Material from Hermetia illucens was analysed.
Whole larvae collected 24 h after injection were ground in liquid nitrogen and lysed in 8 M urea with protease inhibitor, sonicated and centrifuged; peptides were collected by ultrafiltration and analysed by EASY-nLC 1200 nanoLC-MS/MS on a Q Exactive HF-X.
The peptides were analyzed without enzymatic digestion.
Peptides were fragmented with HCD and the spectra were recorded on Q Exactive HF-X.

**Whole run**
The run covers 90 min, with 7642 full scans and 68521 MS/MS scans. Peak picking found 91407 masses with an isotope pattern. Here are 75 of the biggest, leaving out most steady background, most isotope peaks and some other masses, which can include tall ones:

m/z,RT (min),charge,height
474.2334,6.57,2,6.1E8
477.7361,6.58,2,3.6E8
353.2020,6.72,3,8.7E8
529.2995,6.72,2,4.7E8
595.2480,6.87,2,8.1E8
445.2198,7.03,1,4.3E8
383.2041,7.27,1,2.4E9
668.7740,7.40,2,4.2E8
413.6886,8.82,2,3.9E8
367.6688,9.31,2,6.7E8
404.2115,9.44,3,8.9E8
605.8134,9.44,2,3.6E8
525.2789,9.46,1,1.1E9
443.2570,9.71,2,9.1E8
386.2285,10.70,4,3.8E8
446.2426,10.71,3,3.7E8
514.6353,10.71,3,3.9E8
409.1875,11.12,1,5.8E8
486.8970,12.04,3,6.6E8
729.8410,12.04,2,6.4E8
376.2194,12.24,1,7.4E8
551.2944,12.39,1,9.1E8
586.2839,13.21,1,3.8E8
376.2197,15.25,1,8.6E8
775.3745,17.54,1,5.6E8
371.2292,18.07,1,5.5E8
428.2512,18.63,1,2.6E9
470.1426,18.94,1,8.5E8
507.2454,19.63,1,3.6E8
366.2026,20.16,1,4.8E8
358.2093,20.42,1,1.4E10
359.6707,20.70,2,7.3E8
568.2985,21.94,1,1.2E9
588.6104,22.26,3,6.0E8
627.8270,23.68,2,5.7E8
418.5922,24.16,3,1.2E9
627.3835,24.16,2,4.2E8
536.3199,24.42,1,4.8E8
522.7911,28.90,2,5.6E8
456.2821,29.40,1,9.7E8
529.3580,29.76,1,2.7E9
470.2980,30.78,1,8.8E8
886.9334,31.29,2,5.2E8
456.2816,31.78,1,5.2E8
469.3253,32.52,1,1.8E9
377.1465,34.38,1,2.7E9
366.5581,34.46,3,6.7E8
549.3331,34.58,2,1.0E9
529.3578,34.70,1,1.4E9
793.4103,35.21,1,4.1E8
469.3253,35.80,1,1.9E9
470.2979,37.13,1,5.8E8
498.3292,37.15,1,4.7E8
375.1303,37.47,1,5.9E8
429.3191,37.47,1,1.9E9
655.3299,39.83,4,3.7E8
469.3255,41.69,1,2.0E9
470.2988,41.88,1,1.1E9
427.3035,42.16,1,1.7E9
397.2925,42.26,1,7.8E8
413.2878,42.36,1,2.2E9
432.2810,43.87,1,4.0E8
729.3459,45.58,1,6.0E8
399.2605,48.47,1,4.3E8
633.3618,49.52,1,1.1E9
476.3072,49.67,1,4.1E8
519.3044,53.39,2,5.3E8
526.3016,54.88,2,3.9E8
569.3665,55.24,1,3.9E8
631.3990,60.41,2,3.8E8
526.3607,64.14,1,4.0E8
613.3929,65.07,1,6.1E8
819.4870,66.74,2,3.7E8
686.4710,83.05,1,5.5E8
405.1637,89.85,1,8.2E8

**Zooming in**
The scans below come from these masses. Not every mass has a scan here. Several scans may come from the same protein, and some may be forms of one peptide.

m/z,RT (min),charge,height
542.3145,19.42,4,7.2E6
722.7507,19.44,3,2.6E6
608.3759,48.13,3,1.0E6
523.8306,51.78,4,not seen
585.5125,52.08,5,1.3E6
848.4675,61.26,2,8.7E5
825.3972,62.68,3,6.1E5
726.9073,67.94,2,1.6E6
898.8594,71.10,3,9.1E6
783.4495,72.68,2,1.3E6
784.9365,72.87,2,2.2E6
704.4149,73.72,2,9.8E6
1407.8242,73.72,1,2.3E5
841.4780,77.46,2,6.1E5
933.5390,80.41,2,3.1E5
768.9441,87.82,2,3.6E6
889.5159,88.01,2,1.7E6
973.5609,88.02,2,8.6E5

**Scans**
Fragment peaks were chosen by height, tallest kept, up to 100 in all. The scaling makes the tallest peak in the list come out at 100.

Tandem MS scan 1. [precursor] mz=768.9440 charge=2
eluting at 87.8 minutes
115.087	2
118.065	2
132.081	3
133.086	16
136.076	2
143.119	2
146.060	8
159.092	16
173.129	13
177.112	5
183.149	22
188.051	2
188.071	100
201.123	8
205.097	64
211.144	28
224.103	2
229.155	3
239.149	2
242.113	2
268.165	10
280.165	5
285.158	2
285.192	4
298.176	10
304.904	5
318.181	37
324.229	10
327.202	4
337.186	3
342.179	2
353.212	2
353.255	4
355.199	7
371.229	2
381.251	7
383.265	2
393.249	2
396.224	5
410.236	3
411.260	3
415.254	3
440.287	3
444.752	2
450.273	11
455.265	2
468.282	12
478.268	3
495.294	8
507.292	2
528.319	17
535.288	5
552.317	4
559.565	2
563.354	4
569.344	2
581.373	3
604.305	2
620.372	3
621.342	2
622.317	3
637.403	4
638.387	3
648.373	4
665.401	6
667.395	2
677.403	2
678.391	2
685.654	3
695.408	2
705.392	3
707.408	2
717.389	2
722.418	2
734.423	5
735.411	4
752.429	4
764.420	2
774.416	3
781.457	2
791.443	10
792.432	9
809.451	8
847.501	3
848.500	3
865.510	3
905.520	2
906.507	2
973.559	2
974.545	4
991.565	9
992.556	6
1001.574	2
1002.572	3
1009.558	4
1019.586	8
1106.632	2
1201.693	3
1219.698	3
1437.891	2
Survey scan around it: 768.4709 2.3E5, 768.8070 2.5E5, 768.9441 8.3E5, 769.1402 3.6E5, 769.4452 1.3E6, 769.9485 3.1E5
Best match: SLPLGLNGLGSPLLW (prob. 0.99)
Peak annotations: 159.092 imm W, 173.129 a2, 201.123 b2, 205.097 y1, 224.103 int GSP-H2O, 242.113 int GSP, 268.165 int PLG, 280.165 b3-H2O, 285.158 int GLN, 298.176 b3, 318.181 y2, 324.229 int LPL, 342.179 int GLNG, 355.199 int LGSP, 381.251 int LPLG, 383.265 a4, 393.249 b4-H2O, 411.260 b4, 440.287 a5, 450.273 b5-H2O, 468.282 b5, 495.294 int PLGLN, 528.319 y4, 552.317 int PLGLNG, 563.354 b6-H2O, 677.403 b7-H2O, 695.408 b7, 734.423 b8-H2O, 752.429 b8, 847.501 b9-H2O, 848.500 b9-H2O isotope, 865.510 b9, 991.565 b11-H2O, 1201.693 b13-H2O, 1219.698 b13

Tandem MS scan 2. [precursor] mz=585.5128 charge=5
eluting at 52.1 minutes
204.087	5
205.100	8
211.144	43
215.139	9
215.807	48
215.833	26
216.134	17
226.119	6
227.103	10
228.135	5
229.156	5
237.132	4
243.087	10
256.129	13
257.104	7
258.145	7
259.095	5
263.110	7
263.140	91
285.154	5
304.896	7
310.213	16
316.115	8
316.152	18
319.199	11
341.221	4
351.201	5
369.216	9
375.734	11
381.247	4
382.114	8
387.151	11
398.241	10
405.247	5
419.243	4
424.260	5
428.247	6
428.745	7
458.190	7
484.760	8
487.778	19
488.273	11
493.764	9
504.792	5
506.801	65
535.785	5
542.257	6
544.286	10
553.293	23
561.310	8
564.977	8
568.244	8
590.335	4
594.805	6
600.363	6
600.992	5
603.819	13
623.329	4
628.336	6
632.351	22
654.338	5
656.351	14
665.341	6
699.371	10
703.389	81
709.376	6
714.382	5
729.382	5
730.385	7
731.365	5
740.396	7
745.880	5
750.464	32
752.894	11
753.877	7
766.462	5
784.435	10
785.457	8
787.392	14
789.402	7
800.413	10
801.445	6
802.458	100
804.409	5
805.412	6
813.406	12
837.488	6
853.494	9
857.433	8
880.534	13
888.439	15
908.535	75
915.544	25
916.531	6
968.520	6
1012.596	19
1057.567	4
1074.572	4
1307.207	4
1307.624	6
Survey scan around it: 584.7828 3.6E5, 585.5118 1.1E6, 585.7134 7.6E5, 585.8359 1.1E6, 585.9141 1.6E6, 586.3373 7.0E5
Best match: unassigned

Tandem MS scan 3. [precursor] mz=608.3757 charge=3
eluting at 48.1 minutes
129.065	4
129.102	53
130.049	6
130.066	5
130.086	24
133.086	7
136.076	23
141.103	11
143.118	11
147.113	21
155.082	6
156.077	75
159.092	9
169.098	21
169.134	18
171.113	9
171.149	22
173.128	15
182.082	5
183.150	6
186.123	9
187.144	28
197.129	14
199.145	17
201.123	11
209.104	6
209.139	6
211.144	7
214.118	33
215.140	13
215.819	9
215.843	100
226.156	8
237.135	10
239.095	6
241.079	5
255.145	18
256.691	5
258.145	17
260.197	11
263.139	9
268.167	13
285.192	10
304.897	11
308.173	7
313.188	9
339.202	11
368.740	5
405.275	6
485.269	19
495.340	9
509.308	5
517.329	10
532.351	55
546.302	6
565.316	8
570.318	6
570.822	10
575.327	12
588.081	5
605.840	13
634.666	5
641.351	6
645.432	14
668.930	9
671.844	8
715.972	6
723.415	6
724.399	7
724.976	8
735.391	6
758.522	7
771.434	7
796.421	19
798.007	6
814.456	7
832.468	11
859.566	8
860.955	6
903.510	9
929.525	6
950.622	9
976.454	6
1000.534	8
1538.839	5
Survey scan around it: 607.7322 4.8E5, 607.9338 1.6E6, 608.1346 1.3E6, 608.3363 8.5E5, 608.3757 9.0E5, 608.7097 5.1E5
Best match: (+42.01)-ADPRLKQLTIKTGVLK (prob. 0.90)
Peak annotations: 129.102 y1-H2O, 130.086 y1-NH3, 147.113 y1, 260.197 y2, 517.329 y5, 532.351 y14+++, 645.432 y6, 723.415 b6, 758.522 y7, 798.007 y14++, 859.566 y8

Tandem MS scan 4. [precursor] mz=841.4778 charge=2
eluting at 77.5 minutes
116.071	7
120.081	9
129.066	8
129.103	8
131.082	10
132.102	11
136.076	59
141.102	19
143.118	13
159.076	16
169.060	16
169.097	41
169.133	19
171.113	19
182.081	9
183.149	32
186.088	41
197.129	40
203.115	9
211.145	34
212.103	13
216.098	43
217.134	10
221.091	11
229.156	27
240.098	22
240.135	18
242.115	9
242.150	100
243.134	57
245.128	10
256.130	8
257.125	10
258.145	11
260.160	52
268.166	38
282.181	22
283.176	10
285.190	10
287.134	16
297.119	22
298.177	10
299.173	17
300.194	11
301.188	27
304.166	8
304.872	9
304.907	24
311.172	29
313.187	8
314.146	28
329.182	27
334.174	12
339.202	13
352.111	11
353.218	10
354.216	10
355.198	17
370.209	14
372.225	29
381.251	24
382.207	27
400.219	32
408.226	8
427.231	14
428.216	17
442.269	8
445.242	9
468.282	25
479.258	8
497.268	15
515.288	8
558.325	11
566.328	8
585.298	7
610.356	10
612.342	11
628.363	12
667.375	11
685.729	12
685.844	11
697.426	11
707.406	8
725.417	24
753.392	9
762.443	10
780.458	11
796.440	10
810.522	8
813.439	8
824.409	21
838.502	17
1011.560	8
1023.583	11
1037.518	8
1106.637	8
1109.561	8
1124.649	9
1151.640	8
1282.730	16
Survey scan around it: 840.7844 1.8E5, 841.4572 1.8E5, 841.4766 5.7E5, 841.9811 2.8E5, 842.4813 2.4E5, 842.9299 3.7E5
Best match: SAGLAPIGLSSGLLGQQI (prob. 0.99)
Peak annotations: 131.082 a2, 132.102 y1, 159.076 b2, 216.098 b3, 240.135 int GLS-H2O, 242.150 y2-H2O, 243.134 y2-NH3, 258.145 int GLS, 260.160 y2, 268.166 int PIG, 282.181 int LAP, 299.173 int LGQ, 301.188 a4, 311.172 b4-H2O, 313.187 int AGLA, 314.146 int GQQ, 329.182 b4, 339.202 int GLAP, 370.209 y3-H2O, 372.225 a5, 381.251 int PIGL, 382.207 b5-H2O, 400.219 b5, 427.231 y4-H2O, 428.216 y4-NH3, 445.242 y4, 468.282 int PIGLS, 479.258 b6-H2O, 497.268 b6, 558.325 y5, 610.356 b7, 667.375 b8, 762.443 b9-H2O, 780.458 b9, 1282.730 y13

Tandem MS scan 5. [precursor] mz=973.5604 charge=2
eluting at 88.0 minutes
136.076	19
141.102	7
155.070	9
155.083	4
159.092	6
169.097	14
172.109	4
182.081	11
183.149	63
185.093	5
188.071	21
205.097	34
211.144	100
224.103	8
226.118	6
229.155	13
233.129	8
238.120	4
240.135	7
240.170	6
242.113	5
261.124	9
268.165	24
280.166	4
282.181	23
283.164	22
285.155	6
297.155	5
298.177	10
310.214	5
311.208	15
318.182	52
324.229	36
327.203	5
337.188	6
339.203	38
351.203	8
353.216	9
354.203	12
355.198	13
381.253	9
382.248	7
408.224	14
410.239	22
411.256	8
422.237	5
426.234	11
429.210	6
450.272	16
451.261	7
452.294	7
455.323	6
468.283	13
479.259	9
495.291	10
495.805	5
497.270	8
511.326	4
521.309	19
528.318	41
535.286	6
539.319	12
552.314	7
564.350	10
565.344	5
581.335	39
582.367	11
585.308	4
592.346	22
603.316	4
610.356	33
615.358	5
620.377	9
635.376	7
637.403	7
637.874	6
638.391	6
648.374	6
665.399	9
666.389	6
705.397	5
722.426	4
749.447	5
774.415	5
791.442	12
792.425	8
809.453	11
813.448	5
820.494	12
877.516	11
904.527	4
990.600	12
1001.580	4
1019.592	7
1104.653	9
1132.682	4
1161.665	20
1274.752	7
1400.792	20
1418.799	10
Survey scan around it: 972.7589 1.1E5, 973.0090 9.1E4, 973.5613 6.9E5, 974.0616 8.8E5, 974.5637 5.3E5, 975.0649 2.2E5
Compared with scan 1, the neutral mass is about 409.23 Da heavier. Shared peaks include that scan's y1, y2 and y4. Moved by the same mass: scan 1's b2 to 610.356 (b7 here), b4 to 820.494 (b9 here), b5 to 877.516 (b10 here), b8 to 1161.665 (b13 here), b9 to 1274.752 (b14 here).
Best match: APGLASLPLGLNGLGSPLLW (prob. 0.99)
Peak annotations: 141.102 a2, 159.092 imm W, 169.097 b2, 205.097 y1, 224.103 int GSP-H2O, 226.118 b3, 242.113 int GSP, 268.165 int PGL, 280.166 int SLP-H2O, 285.155 int GLN, 298.177 int SLP, 311.208 a4, 318.182 y2, 324.229 int LPL, 339.203 b4, 355.198 int LGSP, 381.253 int LPLG, 382.248 a5, 410.239 b5, 426.234 int PGLAS, 479.259 b6-H2O, 495.291 int PLGLN, 497.270 b6, 528.318 y4, 539.319 int PGLASL, 552.314 int PLGLNG, 592.346 b7-H2O, 610.356 b7, 820.494 b9, 877.516 b10, 990.600 b11, 1161.665 b13, 1274.752 b14, 1400.792 b16-H2O, 1418.799 b16

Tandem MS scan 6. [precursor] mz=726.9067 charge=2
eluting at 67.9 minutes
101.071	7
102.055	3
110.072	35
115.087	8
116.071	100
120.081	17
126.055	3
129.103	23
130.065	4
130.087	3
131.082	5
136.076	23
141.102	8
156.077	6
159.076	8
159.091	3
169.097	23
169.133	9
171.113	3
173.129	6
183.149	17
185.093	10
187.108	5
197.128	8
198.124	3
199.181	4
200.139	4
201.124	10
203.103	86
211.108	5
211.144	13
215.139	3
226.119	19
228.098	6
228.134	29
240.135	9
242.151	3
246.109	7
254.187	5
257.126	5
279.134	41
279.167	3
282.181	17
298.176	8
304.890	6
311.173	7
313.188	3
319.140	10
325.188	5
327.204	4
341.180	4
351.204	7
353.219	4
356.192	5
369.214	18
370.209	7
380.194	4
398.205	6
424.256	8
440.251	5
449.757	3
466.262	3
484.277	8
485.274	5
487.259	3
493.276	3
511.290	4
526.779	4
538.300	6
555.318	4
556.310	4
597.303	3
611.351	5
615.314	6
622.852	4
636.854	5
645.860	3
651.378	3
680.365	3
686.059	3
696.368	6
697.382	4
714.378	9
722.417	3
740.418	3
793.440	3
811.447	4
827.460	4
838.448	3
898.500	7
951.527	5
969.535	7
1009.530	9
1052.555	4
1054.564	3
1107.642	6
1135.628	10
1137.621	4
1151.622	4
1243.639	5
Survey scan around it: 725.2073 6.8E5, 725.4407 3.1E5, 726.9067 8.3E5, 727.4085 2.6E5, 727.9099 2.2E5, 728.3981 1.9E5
Best match: SASLGAQVIAAPAISP (prob. 0.99)
Peak annotations: 101.071 imm Q, 116.071 y1, 131.082 a2, 159.076 b2, 185.093 y2-H2O, 203.103 y2, 228.098 b3-H2O, 240.135 int AAP, 242.151 int LGA, 246.109 b3, 257.126 int GAQ, 282.181 int PAI, 298.176 y3-H2O, 311.173 int AAPA, 341.180 b4-H2O, 353.219 int IAAP, 356.192 int GAQV, 369.214 y4-H2O, 370.209 int LGAQ, 398.205 b5-H2O, 466.262 y5-H2O, 484.277 y5, 555.318 y6, 597.303 b7-H2O, 615.314 b7, 696.368 b8-H2O, 714.378 b8, 827.460 b9, 898.500 b10, 951.527 b11-H2O, 969.535 b11, 1137.621 b13

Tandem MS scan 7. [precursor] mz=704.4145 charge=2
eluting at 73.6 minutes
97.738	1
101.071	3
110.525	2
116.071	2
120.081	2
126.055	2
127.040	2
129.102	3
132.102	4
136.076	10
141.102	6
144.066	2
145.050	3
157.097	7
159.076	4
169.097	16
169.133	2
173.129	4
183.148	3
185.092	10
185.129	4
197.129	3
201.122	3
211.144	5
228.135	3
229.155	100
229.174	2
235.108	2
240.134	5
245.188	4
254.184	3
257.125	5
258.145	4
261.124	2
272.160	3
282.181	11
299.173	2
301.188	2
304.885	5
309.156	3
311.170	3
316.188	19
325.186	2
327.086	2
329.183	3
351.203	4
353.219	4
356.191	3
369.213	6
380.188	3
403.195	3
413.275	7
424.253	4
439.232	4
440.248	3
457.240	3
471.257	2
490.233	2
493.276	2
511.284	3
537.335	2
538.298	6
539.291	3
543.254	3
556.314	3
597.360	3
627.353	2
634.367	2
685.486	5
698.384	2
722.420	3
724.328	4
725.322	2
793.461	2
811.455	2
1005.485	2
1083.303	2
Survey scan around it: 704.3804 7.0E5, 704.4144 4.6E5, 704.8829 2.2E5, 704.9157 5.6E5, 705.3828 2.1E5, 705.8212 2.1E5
Best match: SLGAQVIAAPAISPL (prob. 0.99)
Peak annotations: 101.071 imm Q, 132.102 y1, 141.102 int AP-CO, 157.097 int SP-CO, 169.097 int AP, 173.129 a2, 185.092 int SP, 185.129 int IA, 201.122 b2, 211.144 y2-H2O, 228.135 int QV, 229.155 y2, 240.134 b3-H2O, 257.125 int GAQ, 258.145 b3, 282.181 int PAI, 299.173 int AQV, 301.188 a4, 311.170 b4-H2O, 316.188 y3, 329.183 b4, 353.219 int IAAP, 356.191 int GAQV, 439.232 b5-H2O, 457.240 b5, 538.298 b6-H2O, 556.314 b6, 597.360 y6, 722.420 b8-H2O, 793.461 b9-H2O
Likely also present: SALPAAYSAYPAIL (2+, m/z 704.38): 159.076 b2, 245.188 y2, 272.160 b3, 369.213 b4, 413.275 y4, 440.248 b5

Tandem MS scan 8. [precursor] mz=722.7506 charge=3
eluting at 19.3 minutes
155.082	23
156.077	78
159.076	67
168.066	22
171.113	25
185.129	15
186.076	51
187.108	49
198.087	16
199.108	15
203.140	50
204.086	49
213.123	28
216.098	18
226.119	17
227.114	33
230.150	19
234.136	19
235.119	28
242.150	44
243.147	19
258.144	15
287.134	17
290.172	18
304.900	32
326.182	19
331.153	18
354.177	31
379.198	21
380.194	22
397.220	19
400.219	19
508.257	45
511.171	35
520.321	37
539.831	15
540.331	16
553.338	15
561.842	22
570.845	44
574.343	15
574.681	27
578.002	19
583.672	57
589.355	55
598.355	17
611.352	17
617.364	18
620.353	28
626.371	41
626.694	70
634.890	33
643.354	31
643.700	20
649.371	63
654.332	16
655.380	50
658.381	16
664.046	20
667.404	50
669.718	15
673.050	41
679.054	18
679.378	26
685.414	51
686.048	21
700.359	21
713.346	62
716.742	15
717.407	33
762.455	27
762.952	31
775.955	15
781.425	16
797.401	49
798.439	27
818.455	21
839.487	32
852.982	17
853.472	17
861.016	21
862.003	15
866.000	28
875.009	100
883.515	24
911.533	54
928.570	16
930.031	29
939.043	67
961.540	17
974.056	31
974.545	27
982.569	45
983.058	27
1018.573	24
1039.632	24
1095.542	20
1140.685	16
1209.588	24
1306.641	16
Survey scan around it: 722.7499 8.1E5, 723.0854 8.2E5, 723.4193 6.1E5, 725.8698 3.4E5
Best match: IKLRATGGNKTKTPGPGAQSAL (prob. 0.99)
Peak annotations: 185.129 y2-H2O, 198.087 int TGG-H2O, 203.140 y2, 216.098 int TGG, 226.119 int PGA, 287.134 int AQS, 290.172 y3, 354.177 int PGAQ, 380.194 int PGPGA, 400.219 y4-H2O, 520.321 b10++, 561.842 b11-H2O++, 570.845 b11++, 626.371 b12-NH3++, 634.890 b12++, 685.414 b13++, 700.359 y8, 716.742 precursor-H2O+++, 762.455 b15++, 762.952 b15++ isotope, 797.401 y9, 839.487 b17++, 866.000 b18-H2O++, 875.009 b18++, 911.533 b9, 930.031 b19-H2O++, 939.043 b19++, 974.056 b20-NH3++, 982.569 b20++, 1018.573 y21-NH3++, 1039.632 b10, 1140.685 b11

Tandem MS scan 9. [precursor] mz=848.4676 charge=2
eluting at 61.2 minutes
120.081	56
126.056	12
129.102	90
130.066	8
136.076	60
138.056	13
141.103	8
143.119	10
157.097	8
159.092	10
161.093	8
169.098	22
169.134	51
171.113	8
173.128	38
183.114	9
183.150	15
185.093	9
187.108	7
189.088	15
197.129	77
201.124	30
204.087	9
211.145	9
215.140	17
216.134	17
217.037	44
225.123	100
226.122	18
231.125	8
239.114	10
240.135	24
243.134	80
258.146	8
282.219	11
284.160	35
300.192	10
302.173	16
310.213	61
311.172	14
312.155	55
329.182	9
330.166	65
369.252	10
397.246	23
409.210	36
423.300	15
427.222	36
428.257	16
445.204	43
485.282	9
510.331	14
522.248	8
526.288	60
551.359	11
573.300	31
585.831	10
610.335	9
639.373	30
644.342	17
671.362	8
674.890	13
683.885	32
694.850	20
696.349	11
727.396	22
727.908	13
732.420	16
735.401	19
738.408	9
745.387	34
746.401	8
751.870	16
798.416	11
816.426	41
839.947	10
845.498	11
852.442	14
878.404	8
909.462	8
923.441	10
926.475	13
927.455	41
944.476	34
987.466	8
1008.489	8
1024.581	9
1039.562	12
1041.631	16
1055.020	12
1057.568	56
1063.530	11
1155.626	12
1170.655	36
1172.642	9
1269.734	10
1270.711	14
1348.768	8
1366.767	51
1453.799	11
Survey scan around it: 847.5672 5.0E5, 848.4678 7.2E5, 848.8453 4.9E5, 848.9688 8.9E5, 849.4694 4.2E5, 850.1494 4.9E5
Best match: (+42.01)-SISPVILQATAKHTST (prob. 0.99)
Peak annotations: 157.097 int SP-CO, 169.134 int PV-CO, 173.128 int IS-CO, 183.114 int IS-H2O, 185.093 int SP, 189.088 y2-H2O, 197.129 int PV, 201.124 int IS, 215.140 a2, 225.123 b2-H2O, 239.114 int HT, 243.134 b2, 284.160 int SPV, 302.173 a3, 310.213 int PVI, 312.155 b3-H2O, 330.166 b3, 397.246 int ISPV, 409.210 b4-H2O, 423.300 int PVIL, 427.222 b4, 445.204 y4, 526.288 b5, 551.359 int PVILQ, 573.300 y5, 585.831 y11++, 639.373 b6, 644.342 y6, 674.890 y13-H2O++, 683.885 y13++, 727.396 y14++, 745.387 y7, 798.416 y8-H2O, 816.426 y8, 839.947 precursor-NH3++, 926.475 y9-H2O, 927.455 y9-NH3, 944.476 y9, 1039.562 y10-H2O, 1057.568 y10, 1170.655 y11, 1269.734 y12, 1348.768 y13-H2O, 1366.767 y13, 1453.799 y14

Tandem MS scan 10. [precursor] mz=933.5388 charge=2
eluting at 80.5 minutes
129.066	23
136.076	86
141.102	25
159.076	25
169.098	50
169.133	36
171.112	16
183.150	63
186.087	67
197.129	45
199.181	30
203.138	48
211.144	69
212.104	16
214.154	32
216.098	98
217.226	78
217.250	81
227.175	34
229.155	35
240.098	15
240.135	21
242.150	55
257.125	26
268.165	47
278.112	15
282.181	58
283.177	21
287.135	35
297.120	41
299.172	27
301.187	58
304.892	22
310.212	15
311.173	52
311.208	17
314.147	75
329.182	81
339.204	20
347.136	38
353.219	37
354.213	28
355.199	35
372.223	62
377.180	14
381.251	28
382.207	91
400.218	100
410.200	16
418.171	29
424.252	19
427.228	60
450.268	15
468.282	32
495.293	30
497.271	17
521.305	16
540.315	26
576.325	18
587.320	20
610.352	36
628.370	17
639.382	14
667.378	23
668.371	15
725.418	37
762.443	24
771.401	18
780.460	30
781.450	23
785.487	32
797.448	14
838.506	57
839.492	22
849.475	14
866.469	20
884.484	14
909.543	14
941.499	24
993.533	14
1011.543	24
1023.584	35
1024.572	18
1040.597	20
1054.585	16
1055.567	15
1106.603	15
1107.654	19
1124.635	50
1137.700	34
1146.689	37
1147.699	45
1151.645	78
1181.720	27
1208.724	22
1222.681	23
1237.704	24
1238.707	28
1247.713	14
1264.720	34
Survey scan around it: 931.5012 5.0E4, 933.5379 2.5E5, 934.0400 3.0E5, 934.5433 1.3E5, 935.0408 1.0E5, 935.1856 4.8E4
Relative to scan 4, the neutral mass is about 184.12 Da heavier. Recurring here: that scan's b2, b3, b4, b5, b6, b7, b8 and b9.
Best match: SAGLAPIGLSSGLLGQQIIA (prob. 0.99)
Peak annotations: 159.076 b2, 203.138 y2, 216.098 b3, 242.150 int AGL, 268.165 int PIG, 282.181 int LAP, 299.172 int LGQ, 301.187 a4, 311.173 b4-H2O, 314.147 int GQQ, 329.182 b4, 339.204 int GLAP, 372.223 a5, 381.251 int PIGL, 382.207 b5-H2O, 400.218 b5, 427.228 int LGQQ, 468.282 int PIGLS, 497.271 b6, 610.352 b7, 639.382 a8, 667.378 b8, 725.418 y7-NH3, 762.443 b9-H2O, 780.460 b9, 838.506 y8-NH3, 849.475 b10-H2O, 993.533 b12-H2O, 1011.543 b12, 1124.635 b13, 1237.704 b14, 1238.707 y13-H2O

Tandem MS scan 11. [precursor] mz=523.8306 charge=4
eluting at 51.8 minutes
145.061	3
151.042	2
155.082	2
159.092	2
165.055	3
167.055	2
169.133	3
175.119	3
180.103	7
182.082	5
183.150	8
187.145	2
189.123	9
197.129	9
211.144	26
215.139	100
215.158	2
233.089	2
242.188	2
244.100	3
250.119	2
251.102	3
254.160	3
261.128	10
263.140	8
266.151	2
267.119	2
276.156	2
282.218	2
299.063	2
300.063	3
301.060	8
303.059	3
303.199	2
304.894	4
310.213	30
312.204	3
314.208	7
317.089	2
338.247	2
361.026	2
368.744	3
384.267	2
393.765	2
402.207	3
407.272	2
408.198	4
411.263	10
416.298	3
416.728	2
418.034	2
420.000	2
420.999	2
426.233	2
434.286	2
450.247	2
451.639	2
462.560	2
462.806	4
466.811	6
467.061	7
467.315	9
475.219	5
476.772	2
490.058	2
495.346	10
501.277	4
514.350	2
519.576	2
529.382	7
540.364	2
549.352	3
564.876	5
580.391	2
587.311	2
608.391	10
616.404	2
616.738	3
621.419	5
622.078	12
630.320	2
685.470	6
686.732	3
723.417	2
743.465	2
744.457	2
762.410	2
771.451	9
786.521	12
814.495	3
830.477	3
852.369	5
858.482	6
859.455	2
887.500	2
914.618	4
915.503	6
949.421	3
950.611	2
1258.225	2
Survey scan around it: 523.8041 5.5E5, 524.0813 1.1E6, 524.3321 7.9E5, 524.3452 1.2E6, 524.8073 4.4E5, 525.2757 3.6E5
Against scan 3, the neutral mass is about 269.19 Da heavier. The peaks in common include scan 3's b6. Moved by the same mass, divided by the ion's charge: scan 3's y1 to 416.298 (y3 here), y2 to 529.382 (y4 here), y5 to 786.521 (y7 here), y6 to 914.618 (y8 here), y14+++ to 622.078 (y16+++ here).
Best match: (+42.01)-ADPRLKQLTIKTGVLKRL (prob. 0.90)
Peak annotations: 393.765 y7++, 416.298 y3, 426.233 b7++, 466.811 y16++++, 467.061 y16++++ isotope, 467.315 y16++++ 2nd isotope, 514.350 y9++, 519.576 precursor-NH3++++, 529.382 y4, 564.876 y10++, 621.419 y11++, 622.078 y16+++, 685.470 y6, 723.417 b6, 786.521 y7, 914.618 y8

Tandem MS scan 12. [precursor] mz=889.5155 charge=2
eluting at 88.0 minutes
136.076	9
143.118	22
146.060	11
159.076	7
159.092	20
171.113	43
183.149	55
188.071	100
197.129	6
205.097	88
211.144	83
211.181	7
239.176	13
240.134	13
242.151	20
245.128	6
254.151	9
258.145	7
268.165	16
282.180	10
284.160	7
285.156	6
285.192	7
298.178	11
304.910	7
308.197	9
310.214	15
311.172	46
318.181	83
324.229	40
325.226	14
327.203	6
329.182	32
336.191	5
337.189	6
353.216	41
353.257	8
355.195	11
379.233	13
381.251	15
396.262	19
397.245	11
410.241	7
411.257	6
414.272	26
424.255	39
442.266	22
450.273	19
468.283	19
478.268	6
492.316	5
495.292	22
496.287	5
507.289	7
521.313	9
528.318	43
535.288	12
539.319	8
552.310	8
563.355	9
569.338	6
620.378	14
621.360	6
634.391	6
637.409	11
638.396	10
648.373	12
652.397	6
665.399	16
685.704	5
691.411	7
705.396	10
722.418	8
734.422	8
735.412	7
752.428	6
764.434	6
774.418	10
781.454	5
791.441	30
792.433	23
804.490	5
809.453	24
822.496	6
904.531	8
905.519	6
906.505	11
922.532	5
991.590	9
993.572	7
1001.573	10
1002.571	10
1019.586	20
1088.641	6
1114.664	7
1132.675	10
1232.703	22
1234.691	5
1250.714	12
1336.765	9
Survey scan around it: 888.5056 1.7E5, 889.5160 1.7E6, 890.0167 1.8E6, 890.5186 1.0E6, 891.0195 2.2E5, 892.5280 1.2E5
Compared with scan 5, the neutral mass is about 168.09 Da lighter. Recurring here: scan 5's y1, y2 and y4. Shifted by that mass: scan 5's b4 to 171.113 (b2 here), b5 to 242.151 (b3 here), b6 to 329.182 (b4 here), b7 to 442.266 (b5 here), b9 to 652.397 (b7 here).
Best match: GLASLPLGLNGLGSPLLW (prob. 0.99)
Peak annotations: 143.118 a2, 159.092 imm W, 171.113 b2, 205.097 y1, 240.134 int LGS-H2O, 242.151 b3, 258.145 int LGS, 268.165 int PLG, 285.156 int GLN, 298.178 int SLP, 311.172 b4-H2O, 318.181 y2, 324.229 int LPL, 329.182 b4, 355.195 int LGSP, 381.251 int LPLG, 414.272 a5, 424.255 b5-H2O, 442.266 b5, 495.292 int PLGLN, 521.313 b6-H2O, 528.318 y4, 539.319 b6, 634.391 b7-H2O, 652.397 b7, 691.411 b8-H2O, 993.572 b11, 1088.641 b12-H2O, 1232.703 b14-H2O, 1250.714 b14, 1336.765 y13

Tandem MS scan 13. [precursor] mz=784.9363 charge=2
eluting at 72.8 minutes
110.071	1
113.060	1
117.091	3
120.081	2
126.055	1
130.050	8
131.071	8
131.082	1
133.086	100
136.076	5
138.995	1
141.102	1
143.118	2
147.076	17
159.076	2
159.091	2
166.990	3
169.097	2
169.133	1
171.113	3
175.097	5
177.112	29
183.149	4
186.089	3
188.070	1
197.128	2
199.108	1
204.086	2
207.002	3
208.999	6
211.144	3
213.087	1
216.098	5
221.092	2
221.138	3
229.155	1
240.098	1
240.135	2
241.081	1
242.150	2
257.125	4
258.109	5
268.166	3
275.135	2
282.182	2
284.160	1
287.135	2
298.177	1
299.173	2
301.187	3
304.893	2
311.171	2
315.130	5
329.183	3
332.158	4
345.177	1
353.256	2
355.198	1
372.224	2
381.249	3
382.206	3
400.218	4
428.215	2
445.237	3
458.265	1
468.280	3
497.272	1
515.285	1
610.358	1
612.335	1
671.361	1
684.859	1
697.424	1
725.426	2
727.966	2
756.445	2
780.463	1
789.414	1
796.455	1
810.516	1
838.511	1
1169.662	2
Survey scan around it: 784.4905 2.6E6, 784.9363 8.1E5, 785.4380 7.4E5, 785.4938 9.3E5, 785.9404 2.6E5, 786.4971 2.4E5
Compared with scan 4, the neutral mass is about 113.08 Da lighter. The peaks in common include scan 4's b2, b3, b4, b5, b6, b7 and b9. Moved by the same mass: scan 4's y2 to 147.076 (y1 here), y4 to 332.158 (y3 here), y5 to 445.237 (y4 here), y13 to 1169.662 (y12 here).
Best match: SAGLAPIGLSSGLLGQQ (prob. 0.99)
Peak annotations: 130.050 y1-NH3, 131.082 a2, 147.076 y1, 159.076 b2, 216.098 b3, 242.150 int AGL, 257.125 y2-H2O, 258.109 y2-NH3, 268.166 int PIG, 275.135 y2, 282.182 int LAP, 299.173 int LGQ, 301.187 a4, 311.171 b4-H2O, 315.130 y3-NH3, 329.183 b4, 332.158 y3, 345.177 int GLSS, 372.224 a5, 381.249 int PIGL, 382.206 b5-H2O, 400.218 b5, 428.215 y4-NH3, 445.237 y4, 468.280 int PIGLS, 497.272 b6, 610.358 b7, 780.463 b9, 789.414 y8, 1169.662 y12

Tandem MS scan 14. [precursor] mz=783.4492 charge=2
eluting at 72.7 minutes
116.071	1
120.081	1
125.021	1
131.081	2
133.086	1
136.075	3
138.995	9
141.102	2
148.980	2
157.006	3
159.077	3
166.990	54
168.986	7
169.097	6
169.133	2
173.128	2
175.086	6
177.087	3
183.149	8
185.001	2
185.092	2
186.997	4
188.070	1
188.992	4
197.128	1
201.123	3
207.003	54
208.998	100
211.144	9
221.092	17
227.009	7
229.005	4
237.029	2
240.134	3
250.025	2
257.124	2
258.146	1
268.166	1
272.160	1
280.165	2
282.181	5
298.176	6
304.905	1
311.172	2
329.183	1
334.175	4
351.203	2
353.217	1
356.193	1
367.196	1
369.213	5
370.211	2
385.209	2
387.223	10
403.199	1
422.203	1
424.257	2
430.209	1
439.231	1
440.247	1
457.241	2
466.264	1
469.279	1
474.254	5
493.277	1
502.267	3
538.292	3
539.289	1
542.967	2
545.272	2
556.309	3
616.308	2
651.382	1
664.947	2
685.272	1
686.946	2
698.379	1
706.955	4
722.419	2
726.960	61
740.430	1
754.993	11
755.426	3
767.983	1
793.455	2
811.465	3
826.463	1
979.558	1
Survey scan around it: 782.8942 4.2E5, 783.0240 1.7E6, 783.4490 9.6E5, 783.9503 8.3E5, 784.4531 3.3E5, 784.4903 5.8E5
Compared with scan 7, the neutral mass is about 158.07 Da heavier. Shared peaks include that scan's b2, b3, b4, b5 and b6. Moved by the same mass: that scan's y2 to 387.223 (y4 here), y3 to 474.254 (y5 here), y6 to 755.426 (y8 here).
Best match: SLGAQVIAAPAISPLSA (prob. 0.90)
Peak annotations: 159.077 y2-H2O, 173.128 a2, 177.087 y2, 201.123 b2, 240.134 b3-H2O, 258.146 b3, 272.160 y3-H2O, 311.172 b4-H2O, 329.183 b4, 369.213 y4-H2O, 387.223 y4, 439.231 b5-H2O, 457.241 b5, 474.254 y5, 538.292 b6-H2O, 539.289 b6-NH3, 556.309 b6, 651.382 b7-H2O, 722.419 b8-H2O, 740.430 b8, 755.426 y8, 793.455 b9-H2O, 811.465 b9, 826.463 y9, 979.558 b11

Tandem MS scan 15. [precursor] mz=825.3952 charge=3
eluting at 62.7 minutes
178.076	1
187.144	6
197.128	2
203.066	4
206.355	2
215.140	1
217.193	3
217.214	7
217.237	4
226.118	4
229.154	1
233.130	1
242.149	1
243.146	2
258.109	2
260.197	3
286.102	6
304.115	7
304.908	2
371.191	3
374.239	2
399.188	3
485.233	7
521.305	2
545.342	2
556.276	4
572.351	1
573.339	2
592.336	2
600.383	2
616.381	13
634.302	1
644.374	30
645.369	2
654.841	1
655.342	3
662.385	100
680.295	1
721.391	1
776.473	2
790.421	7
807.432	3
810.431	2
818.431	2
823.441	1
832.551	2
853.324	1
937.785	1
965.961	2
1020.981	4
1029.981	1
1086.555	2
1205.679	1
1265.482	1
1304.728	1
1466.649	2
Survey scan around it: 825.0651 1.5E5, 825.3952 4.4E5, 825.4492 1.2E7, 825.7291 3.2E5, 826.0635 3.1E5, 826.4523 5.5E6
Best match: SDTIQEDEDHVQSVDIAAFNKI (prob. 0.90)
Peak annotations: 203.066 b2, 260.197 y2, 286.102 b3-H2O, 304.115 b3, 374.239 y3, 399.188 b4-H2O, 521.305 y4, 592.336 y5, 721.391 y13++, 776.473 y7, 1020.981 y18-NH3++, 1304.728 y12

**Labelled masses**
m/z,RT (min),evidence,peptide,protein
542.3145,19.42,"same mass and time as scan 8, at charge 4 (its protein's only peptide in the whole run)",IKLRATGGNKTKTPGPGAQSAL,40S ribosomal protein S14 (A0A7R8YYU0) (rests on one peptide)
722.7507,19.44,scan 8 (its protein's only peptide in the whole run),IKLRATGGNKTKTPGPGAQSAL,40S ribosomal protein S14 (A0A7R8YYU0) (rests on one peptide)
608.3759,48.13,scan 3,(+42.01)-ADPRLKQLTIKTGVLK,Tubulin-specific chaperone A (A0A7R8V4X1)
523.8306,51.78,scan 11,(+42.01)-ADPRLKQLTIKTGVLKRL,Tubulin-specific chaperone A (A0A7R8V4X1)
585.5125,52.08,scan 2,unknown,-
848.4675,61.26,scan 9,(+42.01)-SISPVILQATAKHTST,palmitoyl-protein hydrolase (A0A7R8YPC6)
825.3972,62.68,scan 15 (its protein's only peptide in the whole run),SDTIQEDEDHVQSVDIAAFNKI,Elongation factor 1-beta (A0A7R8UYZ4) (rests on one peptide)
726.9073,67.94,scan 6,SASLGAQVIAAPAISP,Uncharacterized protein (A0A7R8UHS3)
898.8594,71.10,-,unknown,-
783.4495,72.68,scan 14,SLGAQVIAAPAISPLSA,Uncharacterized protein (A0A7R8UHS3)
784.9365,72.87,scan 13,SAGLAPIGLSSGLLGQQ,Uncharacterized protein (A0A7R8UHS3)
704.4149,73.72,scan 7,SLGAQVIAAPAISPL,Uncharacterized protein (A0A7R8UHS3)
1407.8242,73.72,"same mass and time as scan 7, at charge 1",SLGAQVIAAPAISPL,Uncharacterized protein (A0A7R8UHS3)
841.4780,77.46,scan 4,SAGLAPIGLSSGLLGQQI,Uncharacterized protein (A0A7R8UHS3)
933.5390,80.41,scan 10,SAGLAPIGLSSGLLGQQIIA,Uncharacterized protein (A0A7R8UHS3)
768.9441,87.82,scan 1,SLPLGLNGLGSPLLW,Uncharacterized protein (A0A7R8UHS3)
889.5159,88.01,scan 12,GLASLPLGLNGLGSPLLW,Uncharacterized protein (A0A7R8UHS3)
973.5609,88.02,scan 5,APGLASLPLGLNGLGSPLLW,Uncharacterized protein (A0A7R8UHS3)

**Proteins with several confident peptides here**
- Scans 1, 4, 5, 6, 7, 10, 12, 13 and 14: 9 peptides of Uncharacterized protein (HERILL_LOCUS4005, A0A7R8UHS3). These scans cover residues 53-109 of its 113 residues.
- Scans 3 and 11: 2 peptides of Tubulin-specific chaperone A (HERILL_LOCUS14886, A0A7R8V4X1). These scans cover residues 2-19 of its 110 residues.